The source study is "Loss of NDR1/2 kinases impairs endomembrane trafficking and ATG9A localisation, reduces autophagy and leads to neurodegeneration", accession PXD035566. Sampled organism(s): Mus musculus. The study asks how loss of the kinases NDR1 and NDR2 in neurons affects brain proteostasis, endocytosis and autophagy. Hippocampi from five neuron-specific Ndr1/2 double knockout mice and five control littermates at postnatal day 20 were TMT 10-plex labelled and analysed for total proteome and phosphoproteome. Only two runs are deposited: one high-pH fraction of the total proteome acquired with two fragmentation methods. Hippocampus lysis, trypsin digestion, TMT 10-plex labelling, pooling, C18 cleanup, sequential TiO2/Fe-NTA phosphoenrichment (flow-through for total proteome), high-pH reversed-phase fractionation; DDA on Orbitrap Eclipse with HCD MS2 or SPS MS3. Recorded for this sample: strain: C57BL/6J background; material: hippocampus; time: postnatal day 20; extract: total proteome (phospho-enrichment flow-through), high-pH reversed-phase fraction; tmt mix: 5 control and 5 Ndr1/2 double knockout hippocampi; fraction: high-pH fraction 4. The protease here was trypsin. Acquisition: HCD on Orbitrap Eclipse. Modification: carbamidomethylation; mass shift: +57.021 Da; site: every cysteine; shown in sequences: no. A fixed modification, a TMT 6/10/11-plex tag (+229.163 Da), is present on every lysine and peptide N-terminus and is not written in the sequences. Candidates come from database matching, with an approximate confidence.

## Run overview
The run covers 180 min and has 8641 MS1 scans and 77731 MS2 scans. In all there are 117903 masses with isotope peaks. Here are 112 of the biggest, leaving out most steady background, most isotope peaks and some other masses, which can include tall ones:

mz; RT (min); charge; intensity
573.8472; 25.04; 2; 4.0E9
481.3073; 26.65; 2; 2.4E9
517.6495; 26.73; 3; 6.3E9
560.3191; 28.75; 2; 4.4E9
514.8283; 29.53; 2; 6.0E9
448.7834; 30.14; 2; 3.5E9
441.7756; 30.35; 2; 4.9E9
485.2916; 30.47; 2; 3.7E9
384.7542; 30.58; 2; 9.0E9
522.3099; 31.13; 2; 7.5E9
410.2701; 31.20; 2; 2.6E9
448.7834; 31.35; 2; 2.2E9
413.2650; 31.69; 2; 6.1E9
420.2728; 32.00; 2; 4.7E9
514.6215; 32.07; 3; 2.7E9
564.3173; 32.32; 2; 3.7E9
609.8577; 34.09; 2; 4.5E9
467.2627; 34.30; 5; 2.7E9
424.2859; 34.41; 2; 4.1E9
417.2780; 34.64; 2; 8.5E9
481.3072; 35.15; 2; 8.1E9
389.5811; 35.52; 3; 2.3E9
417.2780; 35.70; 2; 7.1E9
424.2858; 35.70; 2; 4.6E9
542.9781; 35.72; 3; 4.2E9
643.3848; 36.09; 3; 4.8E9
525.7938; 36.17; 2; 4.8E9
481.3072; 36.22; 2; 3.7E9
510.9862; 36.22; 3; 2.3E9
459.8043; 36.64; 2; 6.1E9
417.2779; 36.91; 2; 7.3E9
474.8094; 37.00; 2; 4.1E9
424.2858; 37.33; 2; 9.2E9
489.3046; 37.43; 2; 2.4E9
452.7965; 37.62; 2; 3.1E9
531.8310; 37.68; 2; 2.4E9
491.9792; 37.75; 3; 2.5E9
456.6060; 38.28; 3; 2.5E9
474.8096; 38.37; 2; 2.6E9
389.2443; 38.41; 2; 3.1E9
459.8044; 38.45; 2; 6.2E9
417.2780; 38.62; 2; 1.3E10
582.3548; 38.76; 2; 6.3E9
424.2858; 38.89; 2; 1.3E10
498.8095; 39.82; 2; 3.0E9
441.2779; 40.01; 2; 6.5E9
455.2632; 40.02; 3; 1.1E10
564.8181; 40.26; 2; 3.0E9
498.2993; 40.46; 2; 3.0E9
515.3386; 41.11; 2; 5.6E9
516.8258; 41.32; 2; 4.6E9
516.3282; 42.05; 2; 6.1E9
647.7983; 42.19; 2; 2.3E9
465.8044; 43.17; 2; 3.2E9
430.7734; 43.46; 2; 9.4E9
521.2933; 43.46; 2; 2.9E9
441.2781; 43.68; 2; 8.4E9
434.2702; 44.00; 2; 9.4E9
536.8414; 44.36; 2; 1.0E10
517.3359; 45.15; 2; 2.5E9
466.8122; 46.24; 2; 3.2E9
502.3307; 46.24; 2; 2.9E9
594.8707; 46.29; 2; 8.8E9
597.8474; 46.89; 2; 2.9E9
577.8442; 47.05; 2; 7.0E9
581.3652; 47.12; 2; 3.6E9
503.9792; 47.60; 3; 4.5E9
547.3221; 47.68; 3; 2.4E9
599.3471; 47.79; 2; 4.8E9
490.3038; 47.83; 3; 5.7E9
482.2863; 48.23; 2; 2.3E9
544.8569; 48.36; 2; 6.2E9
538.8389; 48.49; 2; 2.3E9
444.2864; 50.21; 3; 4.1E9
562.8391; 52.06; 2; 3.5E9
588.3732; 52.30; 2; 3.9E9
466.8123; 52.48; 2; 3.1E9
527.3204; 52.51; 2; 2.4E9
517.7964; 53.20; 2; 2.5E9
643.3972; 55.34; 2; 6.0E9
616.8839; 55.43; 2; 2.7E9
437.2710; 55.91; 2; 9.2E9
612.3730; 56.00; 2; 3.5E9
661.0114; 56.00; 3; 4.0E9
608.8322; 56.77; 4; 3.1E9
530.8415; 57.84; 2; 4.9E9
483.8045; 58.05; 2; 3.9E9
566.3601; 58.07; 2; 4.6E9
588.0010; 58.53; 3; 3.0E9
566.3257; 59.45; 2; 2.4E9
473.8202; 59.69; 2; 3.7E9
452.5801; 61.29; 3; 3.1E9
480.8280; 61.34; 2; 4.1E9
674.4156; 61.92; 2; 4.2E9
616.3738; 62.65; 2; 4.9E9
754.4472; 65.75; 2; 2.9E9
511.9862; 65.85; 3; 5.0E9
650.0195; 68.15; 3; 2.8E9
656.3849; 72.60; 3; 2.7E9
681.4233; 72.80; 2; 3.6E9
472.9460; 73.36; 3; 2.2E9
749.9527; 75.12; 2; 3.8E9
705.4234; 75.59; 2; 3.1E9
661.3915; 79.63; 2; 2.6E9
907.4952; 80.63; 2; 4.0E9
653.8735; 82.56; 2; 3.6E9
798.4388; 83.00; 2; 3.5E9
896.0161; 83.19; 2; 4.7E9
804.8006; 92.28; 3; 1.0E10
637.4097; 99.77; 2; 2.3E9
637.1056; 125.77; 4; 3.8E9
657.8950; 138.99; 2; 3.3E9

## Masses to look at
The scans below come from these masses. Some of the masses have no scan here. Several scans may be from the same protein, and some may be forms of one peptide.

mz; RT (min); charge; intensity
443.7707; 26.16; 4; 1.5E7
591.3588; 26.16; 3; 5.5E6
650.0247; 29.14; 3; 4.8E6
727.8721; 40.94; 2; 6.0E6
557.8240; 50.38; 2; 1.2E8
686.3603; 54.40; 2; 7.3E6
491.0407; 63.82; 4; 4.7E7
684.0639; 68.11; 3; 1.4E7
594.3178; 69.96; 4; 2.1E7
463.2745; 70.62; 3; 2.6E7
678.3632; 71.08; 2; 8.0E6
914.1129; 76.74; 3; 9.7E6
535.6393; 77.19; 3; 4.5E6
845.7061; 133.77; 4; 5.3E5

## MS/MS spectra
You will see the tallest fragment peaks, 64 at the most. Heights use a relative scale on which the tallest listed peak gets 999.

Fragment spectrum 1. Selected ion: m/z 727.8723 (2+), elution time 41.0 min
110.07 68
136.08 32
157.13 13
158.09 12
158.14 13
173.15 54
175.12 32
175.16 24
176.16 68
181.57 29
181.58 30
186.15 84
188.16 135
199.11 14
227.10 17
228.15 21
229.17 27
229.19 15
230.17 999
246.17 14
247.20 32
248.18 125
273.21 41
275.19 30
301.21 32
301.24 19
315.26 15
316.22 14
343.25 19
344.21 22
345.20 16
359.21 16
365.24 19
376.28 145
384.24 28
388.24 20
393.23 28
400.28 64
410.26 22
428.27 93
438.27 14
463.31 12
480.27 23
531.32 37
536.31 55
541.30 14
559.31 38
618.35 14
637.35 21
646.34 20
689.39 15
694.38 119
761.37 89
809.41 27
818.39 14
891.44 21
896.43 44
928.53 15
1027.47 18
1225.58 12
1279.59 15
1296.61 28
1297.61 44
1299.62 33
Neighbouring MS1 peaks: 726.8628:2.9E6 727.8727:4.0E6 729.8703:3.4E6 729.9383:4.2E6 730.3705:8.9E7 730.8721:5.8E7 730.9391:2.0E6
Best hit: PTMSDGTCK
Assignment confidence: almost certain, 99%
From: Glutamate receptor ionotropic, NMDA 1 (Grin1, P35438)
Ions assigned: 230.17 tag ion | 376.28 y1 | 400.28 a2 | 410.26 b2-H2O | 428.27 b2 | 531.32 a3 | 536.31 y2 | 541.30 b3-H2O | 559.31 b3 | 618.35 a4 | 637.35 y3 | 646.34 b4 | 694.38 y4 | 761.37 b5 | 809.41 y5 | 818.39 b6 | 896.43 y6 | 1027.47 y7

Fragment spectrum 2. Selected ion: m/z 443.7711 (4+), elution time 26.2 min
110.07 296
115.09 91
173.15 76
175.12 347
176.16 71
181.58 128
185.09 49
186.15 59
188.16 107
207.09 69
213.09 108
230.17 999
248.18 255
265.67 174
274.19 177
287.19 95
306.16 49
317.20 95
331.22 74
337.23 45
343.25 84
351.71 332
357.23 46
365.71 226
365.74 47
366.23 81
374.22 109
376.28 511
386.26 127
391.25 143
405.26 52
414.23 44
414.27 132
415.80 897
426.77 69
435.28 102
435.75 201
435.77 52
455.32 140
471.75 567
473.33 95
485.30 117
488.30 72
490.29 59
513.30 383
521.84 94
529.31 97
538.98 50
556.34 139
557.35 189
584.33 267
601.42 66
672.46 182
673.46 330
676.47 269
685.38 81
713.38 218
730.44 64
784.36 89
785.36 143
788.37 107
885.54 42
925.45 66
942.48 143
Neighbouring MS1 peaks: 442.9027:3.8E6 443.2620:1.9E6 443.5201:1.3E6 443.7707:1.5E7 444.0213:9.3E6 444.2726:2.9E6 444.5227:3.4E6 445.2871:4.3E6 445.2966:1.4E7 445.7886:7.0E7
Best hit: SGRAEPDPKK
Assignment confidence: almost certain, 99%
From: Glutamate receptor ionotropic, NMDA 1 (Grin1, P35438)
Ions assigned: 230.17 tag ion | 265.67 b3++ | 317.20 b1 | 365.71 b5++ | 374.22 b2 | 376.28 y1 | 414.23 b6++ | 415.80 y3++ | 471.75 b7++ | 513.30 b3-NH3 | 521.84 y5++ | 584.33 b4-NH3 | 713.38 b5-NH3 | 925.45 b7-NH3 | 942.48 b7

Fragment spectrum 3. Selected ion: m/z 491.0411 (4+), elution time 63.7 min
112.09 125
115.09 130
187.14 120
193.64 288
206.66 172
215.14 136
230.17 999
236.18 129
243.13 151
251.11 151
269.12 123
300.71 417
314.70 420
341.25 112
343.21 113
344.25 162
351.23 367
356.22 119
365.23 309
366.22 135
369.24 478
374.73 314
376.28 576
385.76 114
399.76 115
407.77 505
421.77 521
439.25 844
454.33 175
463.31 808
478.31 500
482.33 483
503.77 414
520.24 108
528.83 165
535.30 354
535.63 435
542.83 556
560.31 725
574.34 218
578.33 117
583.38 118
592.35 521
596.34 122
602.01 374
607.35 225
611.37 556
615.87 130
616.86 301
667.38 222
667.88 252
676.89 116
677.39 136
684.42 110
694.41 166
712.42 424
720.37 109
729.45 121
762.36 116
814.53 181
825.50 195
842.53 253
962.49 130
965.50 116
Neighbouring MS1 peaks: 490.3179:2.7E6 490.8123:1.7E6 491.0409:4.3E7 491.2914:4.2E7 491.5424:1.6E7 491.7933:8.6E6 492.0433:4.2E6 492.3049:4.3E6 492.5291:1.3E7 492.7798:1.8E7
Best hit: RLETLLEERESK
Assignment confidence: almost certain, 99%
From: Glutamate receptor ionotropic, NMDA 1 (Grin1, P35438)
Ions assigned: 112.09 immonium R-NH3 | 187.14 int(TL-CO) | 193.64 b1++ | 215.14 int(TL) | 230.17 tag ion | 243.13 int(LE) | 314.70 b3++ | 356.22 b4-H2O++ | 365.23 b4++ | 366.22 y4-NH3++ | 374.73 y4++ | 376.28 y1 | 421.77 b5++ | 439.25 y5++ | 463.31 y2 | 478.31 b6++ | 482.33 b2-NH3 | 503.77 y6++ | 542.83 b7++ | 560.31 y7++ | 574.34 y3-H2O | 592.35 y3 | 607.35 b8++ | 611.37 b3-NH3 | 616.86 y8++ | 667.38 y9++ | 667.88 y9++ isotope | 676.89 b9-NH3++ | 677.39 b9-NH3++ isotope | 712.42 b4-NH3 | 729.45 b4 | 814.53 a5 | 825.50 b5-NH3 | 842.53 b5

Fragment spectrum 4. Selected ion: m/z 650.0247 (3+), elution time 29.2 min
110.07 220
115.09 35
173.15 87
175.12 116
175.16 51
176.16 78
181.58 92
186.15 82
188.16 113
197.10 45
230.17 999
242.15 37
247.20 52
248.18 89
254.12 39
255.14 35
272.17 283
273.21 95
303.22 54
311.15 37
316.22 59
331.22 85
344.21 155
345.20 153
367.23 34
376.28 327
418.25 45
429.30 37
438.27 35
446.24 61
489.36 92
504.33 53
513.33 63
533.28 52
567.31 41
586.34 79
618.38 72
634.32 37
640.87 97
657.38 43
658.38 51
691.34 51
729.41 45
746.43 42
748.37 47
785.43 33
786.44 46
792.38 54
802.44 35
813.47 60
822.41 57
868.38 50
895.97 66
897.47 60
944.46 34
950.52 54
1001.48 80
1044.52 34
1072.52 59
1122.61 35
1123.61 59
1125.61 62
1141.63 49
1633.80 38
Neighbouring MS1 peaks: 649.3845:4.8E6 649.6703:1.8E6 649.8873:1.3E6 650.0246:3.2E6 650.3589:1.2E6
Best hit: DTSTGGGRGALQNQK
Assignment confidence: almost certain, 99%
From: Glutamate receptor ionotropic, NMDA 1 (Grin1, P35438)
Ions assigned: 230.17 tag ion | 242.15 int(GAL) | 345.20 b1 | 376.28 y1 | 418.25 a2 | 446.24 b2 | 504.33 y2 | 533.28 b3 | 618.38 y3 | 634.32 b4 | 691.34 b5 | 729.41 y4-NH3 | 746.43 y4 | 748.37 b6 | 802.44 y14++ | 944.46 b8-NH3 | 1001.48 b9-NH3 | 1072.52 b10-NH3

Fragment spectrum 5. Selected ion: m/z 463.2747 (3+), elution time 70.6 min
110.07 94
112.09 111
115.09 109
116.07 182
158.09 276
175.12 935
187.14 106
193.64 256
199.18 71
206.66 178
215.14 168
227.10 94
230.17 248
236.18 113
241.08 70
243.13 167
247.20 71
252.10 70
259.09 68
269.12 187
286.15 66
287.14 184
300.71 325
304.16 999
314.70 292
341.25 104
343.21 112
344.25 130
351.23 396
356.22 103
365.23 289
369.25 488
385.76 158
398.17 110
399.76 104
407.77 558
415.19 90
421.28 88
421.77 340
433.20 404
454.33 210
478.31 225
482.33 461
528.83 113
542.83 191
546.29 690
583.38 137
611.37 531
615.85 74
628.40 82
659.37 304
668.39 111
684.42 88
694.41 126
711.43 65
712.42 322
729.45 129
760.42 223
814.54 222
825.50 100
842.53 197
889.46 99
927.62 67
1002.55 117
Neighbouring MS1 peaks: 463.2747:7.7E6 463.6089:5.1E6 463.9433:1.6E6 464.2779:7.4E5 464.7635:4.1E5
Relative to scan 3, the neutral mass is about 573.33 Da lighter. The peaks in common include that scan's b1++, b3++, b4, b4++, b5, b5++, b6++ and b7++.
Best hit: RLETLLEER
Assignment confidence: almost certain, 99%
From: Glutamate receptor ionotropic, NMDA 1 (Grin1, P35438)
Ions assigned: 112.09 immonium R-NH3 | 158.09 y1-NH3 | 175.12 y1 | 187.14 int(TL-CO) | 193.64 b1++ | 215.14 int(TL) | 230.17 tag ion | 241.08 int(EE-H2O) | 243.13 int(LE) | 259.09 int(EE) | 286.15 y2-H2O | 287.14 y2-NH3 | 304.16 y2 | 314.70 b3++ | 356.22 b4-H2O++ | 365.23 b4++ | 415.19 y3-H2O | 421.77 b5++ | 433.20 y3 | 478.31 b6++ | 482.33 b2-NH3 | 542.83 b7++ | 546.29 y4 | 611.37 b3-NH3 | 628.40 b3 | 659.37 y5 | 694.41 parent++ | 711.43 b4-H2O | 712.42 b4-NH3 | 729.45 b4 | 760.42 y6 | 814.54 a5 | 825.50 b5-NH3 | 842.53 b5 | 889.46 y7 | 1002.55 y8

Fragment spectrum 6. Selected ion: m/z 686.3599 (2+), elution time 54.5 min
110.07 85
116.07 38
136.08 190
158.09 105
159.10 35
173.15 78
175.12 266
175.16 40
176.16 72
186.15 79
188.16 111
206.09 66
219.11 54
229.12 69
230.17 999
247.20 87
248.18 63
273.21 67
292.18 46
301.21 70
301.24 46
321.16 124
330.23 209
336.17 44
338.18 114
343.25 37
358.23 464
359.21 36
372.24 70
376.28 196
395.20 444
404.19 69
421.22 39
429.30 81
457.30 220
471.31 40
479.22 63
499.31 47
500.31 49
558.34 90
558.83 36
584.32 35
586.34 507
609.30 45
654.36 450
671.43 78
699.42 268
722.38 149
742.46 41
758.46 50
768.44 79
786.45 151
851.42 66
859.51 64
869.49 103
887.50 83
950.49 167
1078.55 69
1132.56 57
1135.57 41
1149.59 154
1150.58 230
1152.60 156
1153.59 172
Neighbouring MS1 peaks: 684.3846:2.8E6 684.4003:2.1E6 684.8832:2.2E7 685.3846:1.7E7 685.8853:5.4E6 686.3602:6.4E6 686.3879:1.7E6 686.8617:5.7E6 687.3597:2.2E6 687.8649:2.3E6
Best hit: QVELSTM[+15.9949]YR
Assignment confidence: almost certain, 99%
From: Glutamate receptor ionotropic, NMDA 1 (Grin1, P35438)
Ions assigned: 136.08 immonium Y | 158.09 y1-NH3 | 175.12 y1 | 230.17 tag ion | 321.16 y2-NH3 | 330.23 a1 | 338.18 y2 | 358.23 b1 | 421.22 y3-CH4SO | 429.30 a2 | 457.30 b2 | 558.34 a3 | 586.34 b3 | 609.30 y5-CH4SO | 654.36 parent-CH4SO++ | 671.43 a4 | 699.42 b4 | 722.38 y6-CH4SO | 758.46 a5 | 768.44 b5-H2O | 786.45 b5 | 851.42 y7-CH4SO | 859.51 a6 | 869.49 b6-H2O | 887.50 b6 | 950.49 y8-CH4SO

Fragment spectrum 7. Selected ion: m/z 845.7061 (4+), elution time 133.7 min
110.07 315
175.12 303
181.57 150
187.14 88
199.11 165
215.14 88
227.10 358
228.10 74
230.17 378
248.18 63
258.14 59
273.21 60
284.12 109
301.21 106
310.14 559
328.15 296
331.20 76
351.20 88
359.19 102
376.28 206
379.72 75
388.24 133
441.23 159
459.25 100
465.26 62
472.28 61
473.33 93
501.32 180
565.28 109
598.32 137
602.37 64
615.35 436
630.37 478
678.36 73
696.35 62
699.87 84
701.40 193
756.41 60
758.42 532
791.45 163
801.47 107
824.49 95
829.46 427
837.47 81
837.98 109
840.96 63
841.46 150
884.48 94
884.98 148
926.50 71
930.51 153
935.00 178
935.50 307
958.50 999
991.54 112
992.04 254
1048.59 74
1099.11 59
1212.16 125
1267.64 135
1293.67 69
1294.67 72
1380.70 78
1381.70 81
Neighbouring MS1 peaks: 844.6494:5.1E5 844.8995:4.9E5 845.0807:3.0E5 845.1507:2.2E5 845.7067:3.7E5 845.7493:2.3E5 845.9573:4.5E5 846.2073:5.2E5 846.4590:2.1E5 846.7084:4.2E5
Best hit: ASLEAGAEPETIITSGLISPEGLAIDHFRR
Assignment confidence: highly likely, 90%
From: Nidogen-2 (Nid2, O88322)
Ions assigned: 110.07 immonium H | 175.12 y1 | 187.14 int(TI-CO) | 199.11 int(EP-CO) | 215.14 int(TI) | 227.10 int(EP) | 230.17 tag ion | 258.14 int(SGL) | 273.21 a1 | 284.12 int(PEG) | 301.21 b1 | 310.14 int(PET-H2O) | 328.15 int(PET) | 359.19 int(ITSG) | 388.24 b2 | 441.23 int(HFR) | 473.33 a3 | 501.32 b3 | 598.32 y4-NH3 | 602.37 a4 | 615.35 y4 | 630.37 b4 | 701.40 b5 | 758.42 b6 | 801.47 a7 | 829.46 b7 | 840.96 y15++ | 884.48 y16++ | 884.98 y16++ isotope | 926.50 y17-NH3++ | 930.51 a8 | 935.00 y17++ | 935.50 y17++ isotope | 958.50 b8 | 991.54 y18++ | 992.04 y18++ isotope | 1267.64 b11-H2O | 1293.67 y11-NH3 | 1294.67 y11-NH3 isotope

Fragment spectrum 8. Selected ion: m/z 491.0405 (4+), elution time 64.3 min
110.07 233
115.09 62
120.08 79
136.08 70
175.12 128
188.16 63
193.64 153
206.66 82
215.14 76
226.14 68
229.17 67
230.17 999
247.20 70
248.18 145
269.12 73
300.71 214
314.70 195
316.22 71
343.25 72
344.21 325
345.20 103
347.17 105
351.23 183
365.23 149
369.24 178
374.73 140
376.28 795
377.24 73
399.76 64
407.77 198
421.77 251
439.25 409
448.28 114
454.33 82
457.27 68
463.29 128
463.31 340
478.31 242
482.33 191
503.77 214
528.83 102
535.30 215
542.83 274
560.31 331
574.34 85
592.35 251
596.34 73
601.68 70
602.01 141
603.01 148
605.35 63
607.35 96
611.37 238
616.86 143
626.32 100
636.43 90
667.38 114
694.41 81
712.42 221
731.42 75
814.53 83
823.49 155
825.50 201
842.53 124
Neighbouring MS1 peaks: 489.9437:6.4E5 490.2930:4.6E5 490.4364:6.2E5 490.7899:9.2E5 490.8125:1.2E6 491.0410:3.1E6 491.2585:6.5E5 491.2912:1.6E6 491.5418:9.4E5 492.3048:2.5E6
Same precursor as scan 3. The peaks in common include scan 3's y2, y3, y4++, y5++, y6++, y7++, y8++ and y9++.
Best hit: RLETLLEERESK
Assignment confidence: almost certain, 99%
From: Glutamate receptor ionotropic, NMDA 1 (Grin1, P35438)
Ions assigned: 193.64 b1++ | 215.14 int(TL) | 230.17 tag ion | 314.70 b3++ | 365.23 b4++ | 374.73 y4++ | 376.28 y1 | 421.77 b5++ | 439.25 y5++ | 457.27 b9+++ | 463.31 y2 | 478.31 b6++ | 482.33 b2-NH3 | 503.77 y6++ | 542.83 b7++ | 560.31 y7++ | 574.34 y3-H2O | 592.35 y3 | 607.35 b8++ | 611.37 b3-NH3 | 616.86 y8++ | 667.38 y9++ | 712.42 b4-NH3 | 731.42 y4-NH3 | 814.53 a5 | 825.50 b5-NH3 | 842.53 b5

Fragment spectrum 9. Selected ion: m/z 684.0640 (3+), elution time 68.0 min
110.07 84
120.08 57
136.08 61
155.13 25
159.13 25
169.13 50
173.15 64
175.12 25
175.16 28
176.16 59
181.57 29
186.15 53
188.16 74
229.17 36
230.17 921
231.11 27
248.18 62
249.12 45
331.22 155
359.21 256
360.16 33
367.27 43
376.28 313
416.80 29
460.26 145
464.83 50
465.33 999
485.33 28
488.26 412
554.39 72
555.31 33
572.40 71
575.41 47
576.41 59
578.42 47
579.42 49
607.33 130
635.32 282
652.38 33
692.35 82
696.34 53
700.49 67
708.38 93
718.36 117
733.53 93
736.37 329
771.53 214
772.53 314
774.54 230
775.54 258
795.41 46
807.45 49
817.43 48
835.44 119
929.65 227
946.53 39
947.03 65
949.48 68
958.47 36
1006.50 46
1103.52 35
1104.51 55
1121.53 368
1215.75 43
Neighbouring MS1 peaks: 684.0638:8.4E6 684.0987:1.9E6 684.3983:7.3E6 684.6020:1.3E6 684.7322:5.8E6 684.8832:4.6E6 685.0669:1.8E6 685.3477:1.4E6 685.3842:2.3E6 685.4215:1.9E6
Best hit: EEFTVNGDPVKK
Assignment confidence: almost certain, 99%
From: Glutamate receptor ionotropic, NMDA 1 (Grin1, P35438)
Ions assigned: 120.08 immonium F | 230.17 tag ion | 231.11 int(FT-H2O) | 249.12 int(FT) | 331.22 a1 | 359.21 b1 | 367.27 y2++ | 376.28 y1 | 416.80 y3++ | 460.26 a2 | 465.33 y4++ | 488.26 b2 | 554.39 int(PVK) | 607.33 a3 | 635.32 b3 | 708.38 a4 | 718.36 b4-H2O | 733.53 y2 | 736.37 b4 | 807.45 a5 | 817.43 b5-H2O | 835.44 b5 | 929.65 y4 | 949.48 b6 | 1006.50 b7 | 1103.52 b8-H2O | 1104.51 b8-NH3 | 1121.53 b8 | 1215.75 y7

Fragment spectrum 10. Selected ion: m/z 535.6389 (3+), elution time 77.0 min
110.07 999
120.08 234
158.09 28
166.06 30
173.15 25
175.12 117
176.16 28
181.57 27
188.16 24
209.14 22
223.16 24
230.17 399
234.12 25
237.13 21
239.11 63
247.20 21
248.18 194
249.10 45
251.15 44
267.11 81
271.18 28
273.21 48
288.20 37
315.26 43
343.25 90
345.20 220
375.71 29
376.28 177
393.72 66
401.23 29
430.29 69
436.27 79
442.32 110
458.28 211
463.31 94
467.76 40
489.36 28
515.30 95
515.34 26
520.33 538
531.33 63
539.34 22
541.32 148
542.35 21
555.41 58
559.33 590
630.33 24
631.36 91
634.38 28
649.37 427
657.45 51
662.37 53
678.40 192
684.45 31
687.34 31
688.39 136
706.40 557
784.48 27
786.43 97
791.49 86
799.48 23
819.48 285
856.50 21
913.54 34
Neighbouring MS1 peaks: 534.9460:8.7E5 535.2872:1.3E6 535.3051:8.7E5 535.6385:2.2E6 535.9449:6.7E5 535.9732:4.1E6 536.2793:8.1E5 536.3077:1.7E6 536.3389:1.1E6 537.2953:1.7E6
Best hit: DLTFLHEGSK
Assignment confidence: almost certain, 99%
From: Rap guanine nucleotide exchange factor-like 1 (Rapgefl1, Q68EF8)
Ions assigned: 110.07 immonium H | 120.08 immonium F | 223.16 y2-H2O++ | 230.17 tag ion | 239.11 int(HE-CO) | 249.10 int(HE-H2O) | 251.15 int(LH) | 267.11 int(HE) | 345.20 b1 | 376.28 y1 | 393.72 y5++ | 430.29 a2 | 458.28 b2 | 463.31 y2 | 520.33 y3 | 531.33 a3 | 541.32 b3-H2O | 559.33 b3 | 631.36 y4-H2O | 649.37 y4 | 678.40 a4 | 688.39 b4-H2O | 706.40 b4 | 786.43 y5 | 791.49 a5 | 819.48 b5

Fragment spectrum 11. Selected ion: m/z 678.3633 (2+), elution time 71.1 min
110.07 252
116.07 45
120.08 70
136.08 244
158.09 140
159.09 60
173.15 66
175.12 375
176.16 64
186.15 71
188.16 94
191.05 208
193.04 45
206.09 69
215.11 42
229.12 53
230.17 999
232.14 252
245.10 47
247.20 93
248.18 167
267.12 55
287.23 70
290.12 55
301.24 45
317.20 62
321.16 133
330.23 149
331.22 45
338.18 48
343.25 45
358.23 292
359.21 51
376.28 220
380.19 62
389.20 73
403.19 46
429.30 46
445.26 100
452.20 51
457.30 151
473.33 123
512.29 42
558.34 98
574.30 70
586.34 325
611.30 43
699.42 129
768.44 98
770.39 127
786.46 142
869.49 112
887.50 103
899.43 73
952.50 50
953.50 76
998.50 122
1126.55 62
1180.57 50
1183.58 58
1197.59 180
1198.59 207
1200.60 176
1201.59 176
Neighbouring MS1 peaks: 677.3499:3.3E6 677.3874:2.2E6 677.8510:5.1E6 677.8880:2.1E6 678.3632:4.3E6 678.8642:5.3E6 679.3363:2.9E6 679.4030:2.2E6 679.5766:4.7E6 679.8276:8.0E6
Against scan 6, the neutral mass is about 15.99 Da lighter. Recurring here: that scan's b1, b2, b3, b4, b5, b6, y1 and y2.
Best hit: QVELSTMYR
Assignment confidence: almost certain, 99%
From: Glutamate receptor ionotropic, NMDA 1 (Grin1, P35438)
Ions assigned: 136.08 immonium Y | 158.09 y1-NH3 | 175.12 y1 | 230.17 tag ion | 321.16 y2-NH3 | 330.23 a1 | 338.18 y2 | 358.23 b1 | 429.30 a2 | 452.20 y3-NH3 | 457.30 b2 | 558.34 a3 | 586.34 b3 | 699.42 b4 | 768.44 b5-H2O | 770.39 y6 | 786.46 b5 | 869.49 b6-H2O | 887.50 b6 | 899.43 y7 | 998.50 y8

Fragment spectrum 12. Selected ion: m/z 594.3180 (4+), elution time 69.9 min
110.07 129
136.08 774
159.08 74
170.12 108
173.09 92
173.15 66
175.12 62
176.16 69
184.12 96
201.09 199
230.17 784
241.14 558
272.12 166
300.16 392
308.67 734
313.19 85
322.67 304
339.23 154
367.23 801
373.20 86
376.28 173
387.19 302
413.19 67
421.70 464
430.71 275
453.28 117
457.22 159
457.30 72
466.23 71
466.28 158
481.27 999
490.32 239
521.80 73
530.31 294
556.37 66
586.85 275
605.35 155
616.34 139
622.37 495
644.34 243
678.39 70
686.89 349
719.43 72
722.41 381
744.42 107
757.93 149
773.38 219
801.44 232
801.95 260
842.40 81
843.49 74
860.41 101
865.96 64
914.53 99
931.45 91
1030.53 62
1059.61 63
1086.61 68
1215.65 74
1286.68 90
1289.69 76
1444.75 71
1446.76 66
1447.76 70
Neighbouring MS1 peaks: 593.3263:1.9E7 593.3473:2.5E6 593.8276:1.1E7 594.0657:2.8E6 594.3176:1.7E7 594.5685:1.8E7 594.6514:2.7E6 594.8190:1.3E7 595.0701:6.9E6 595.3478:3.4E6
Best hit: HNYESAAEAIQAVRDNK
Assignment confidence: almost certain, 99%
From: Glutamate receptor ionotropic, NMDA 1 (Grin1, P35438)
Ions assigned: 110.07 immonium H | 136.08 immonium Y | 159.08 int(SA) | 173.09 int(AE-CO) | 184.12 b1++ | 201.09 int(AE) | 230.17 tag ion | 241.14 b2++ | 272.12 int(AAE) | 313.19 int(AIQ) | 322.67 b3++ | 339.23 a1 | 367.23 b1 | 376.28 y1 | 387.19 b4++ | 421.70 b5-H2O++ | 430.71 b5++ | 453.28 a2 | 457.22 b6-H2O++ | 466.23 b6++ | 466.28 y6++ | 481.27 b2 | 490.32 y2 | 521.80 y7-NH3++ | 530.31 y7++ | 586.85 y8++ | 605.35 y3 | 616.34 a3 | 622.37 y9++ | 644.34 b3 | 686.89 y10++ | 722.41 y11++ | 744.42 y4-NH3 | 757.93 y12++ | 773.38 b4 | 801.44 y13++ | 801.95 y13++ isotope | 842.40 b5-H2O | 843.49 y5-NH3 | 860.41 b5 | 865.96 y14++ | 914.53 y6-NH3 | 931.45 b6 | 1059.61 y7

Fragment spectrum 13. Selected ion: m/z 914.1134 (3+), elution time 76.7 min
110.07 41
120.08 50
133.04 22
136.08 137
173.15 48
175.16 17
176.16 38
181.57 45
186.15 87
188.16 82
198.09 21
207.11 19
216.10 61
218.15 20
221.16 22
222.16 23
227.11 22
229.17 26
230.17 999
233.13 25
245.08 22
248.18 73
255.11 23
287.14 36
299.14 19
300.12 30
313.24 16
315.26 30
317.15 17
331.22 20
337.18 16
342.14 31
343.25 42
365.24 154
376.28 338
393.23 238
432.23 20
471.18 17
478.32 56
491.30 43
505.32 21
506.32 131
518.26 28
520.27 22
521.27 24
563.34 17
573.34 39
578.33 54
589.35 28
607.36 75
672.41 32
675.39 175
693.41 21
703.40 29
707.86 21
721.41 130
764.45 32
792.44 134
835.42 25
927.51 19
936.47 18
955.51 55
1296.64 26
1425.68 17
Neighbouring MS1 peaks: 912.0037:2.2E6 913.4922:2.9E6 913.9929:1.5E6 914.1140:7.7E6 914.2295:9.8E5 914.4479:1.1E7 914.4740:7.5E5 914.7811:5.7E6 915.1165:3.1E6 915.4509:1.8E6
Best hit: YLTNAYSRDEFTNTCPSDK
Assignment confidence: almost certain, 99%
From: Chloride intracellular channel protein 4 (Clic4, Q9QYB1)
Ions assigned: 120.08 immonium F | 133.04 immonium C(cam) | 136.08 immonium Y | 198.09 int(TN-H2O) | 216.10 int(TN) | 230.17 tag ion | 245.08 int(DE) | 287.14 int(TNA) | 299.14 int(TNT-H2O) | 300.12 int(PSD) | 317.15 int(TNT) | 365.24 a1 | 376.28 y1 | 393.23 b1 | 478.32 a2 | 491.30 y2 | 506.32 b2 | 578.33 y3 | 589.35 b3-H2O | 607.36 b3 | 675.39 y4 | 693.41 a4 | 703.40 b4-H2O | 721.41 b4 | 764.45 a5 | 792.44 b5 | 835.42 y5 | 927.51 a6 | 936.47 y6 | 955.51 b6 | 1296.64 b9-NH3 | 1425.68 b10-NH3

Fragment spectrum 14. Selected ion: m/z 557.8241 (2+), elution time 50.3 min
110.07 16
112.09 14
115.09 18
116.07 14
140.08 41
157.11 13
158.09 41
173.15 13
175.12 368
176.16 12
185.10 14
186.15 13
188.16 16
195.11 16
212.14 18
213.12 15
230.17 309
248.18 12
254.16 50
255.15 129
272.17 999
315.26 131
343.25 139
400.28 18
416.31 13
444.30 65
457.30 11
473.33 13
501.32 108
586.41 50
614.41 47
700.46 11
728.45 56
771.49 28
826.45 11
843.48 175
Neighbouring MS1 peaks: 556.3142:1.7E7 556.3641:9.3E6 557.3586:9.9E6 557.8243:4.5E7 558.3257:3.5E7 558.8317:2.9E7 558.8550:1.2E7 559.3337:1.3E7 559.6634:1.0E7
Best hit: ITGINDPR
Assignment confidence: almost certain, 99%
From: Glutamate receptor ionotropic, NMDA 1 (Grin1, P35438)
Ions assigned: 112.09 immonium R-NH3 | 157.11 y1-H2O | 158.09 y1-NH3 | 175.12 y1 | 230.17 tag ion | 254.16 y2-H2O | 255.15 y2-NH3 | 272.17 y2 | 315.26 a1 | 343.25 b1 | 416.31 a2 | 444.30 b2 | 473.33 a3 | 501.32 b3 | 586.41 a4 | 614.41 b4 | 700.46 a5 | 728.45 b5 | 826.45 b6-NH3 | 843.48 b6

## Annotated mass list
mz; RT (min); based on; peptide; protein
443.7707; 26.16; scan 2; SGRAEPDPKK; Grin1
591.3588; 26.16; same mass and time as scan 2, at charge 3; SGRAEPDPKK; Grin1
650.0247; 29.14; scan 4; DTSTGGGRGALQNQK; Grin1
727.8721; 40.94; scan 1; PTMSDGTCK; Grin1
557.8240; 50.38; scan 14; ITGINDPR; Grin1
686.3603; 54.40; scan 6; QVELSTM[+15.9949]YR; Grin1
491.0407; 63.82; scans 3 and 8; RLETLLEERESK; Grin1
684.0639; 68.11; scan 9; EEFTVNGDPVKK; Grin1
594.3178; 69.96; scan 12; HNYESAAEAIQAVRDNK; Grin1
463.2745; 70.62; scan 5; RLETLLEER; Grin1
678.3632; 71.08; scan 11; QVELSTMYR; Grin1
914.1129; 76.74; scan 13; YLTNAYSRDEFTNTCPSDK; Clic4
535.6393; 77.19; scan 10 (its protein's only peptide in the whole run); DLTFLHEGSK; Rapgefl1 (rests on one peptide)
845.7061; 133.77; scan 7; ASLEAGAEPETIITSGLISPEGLAIDHFRR; Nid2

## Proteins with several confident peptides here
- Scans 1, 2, 3, 4, 5, 6, 8, 9, 11, 12 and 14: 9 peptides of Glutamate receptor ionotropic, NMDA 1 (Grin1, P35438). These scans cover residues 179-190, 413-433, 664-671, 696-704, 709-725, 867-876 and 899-913 of its 938 residues.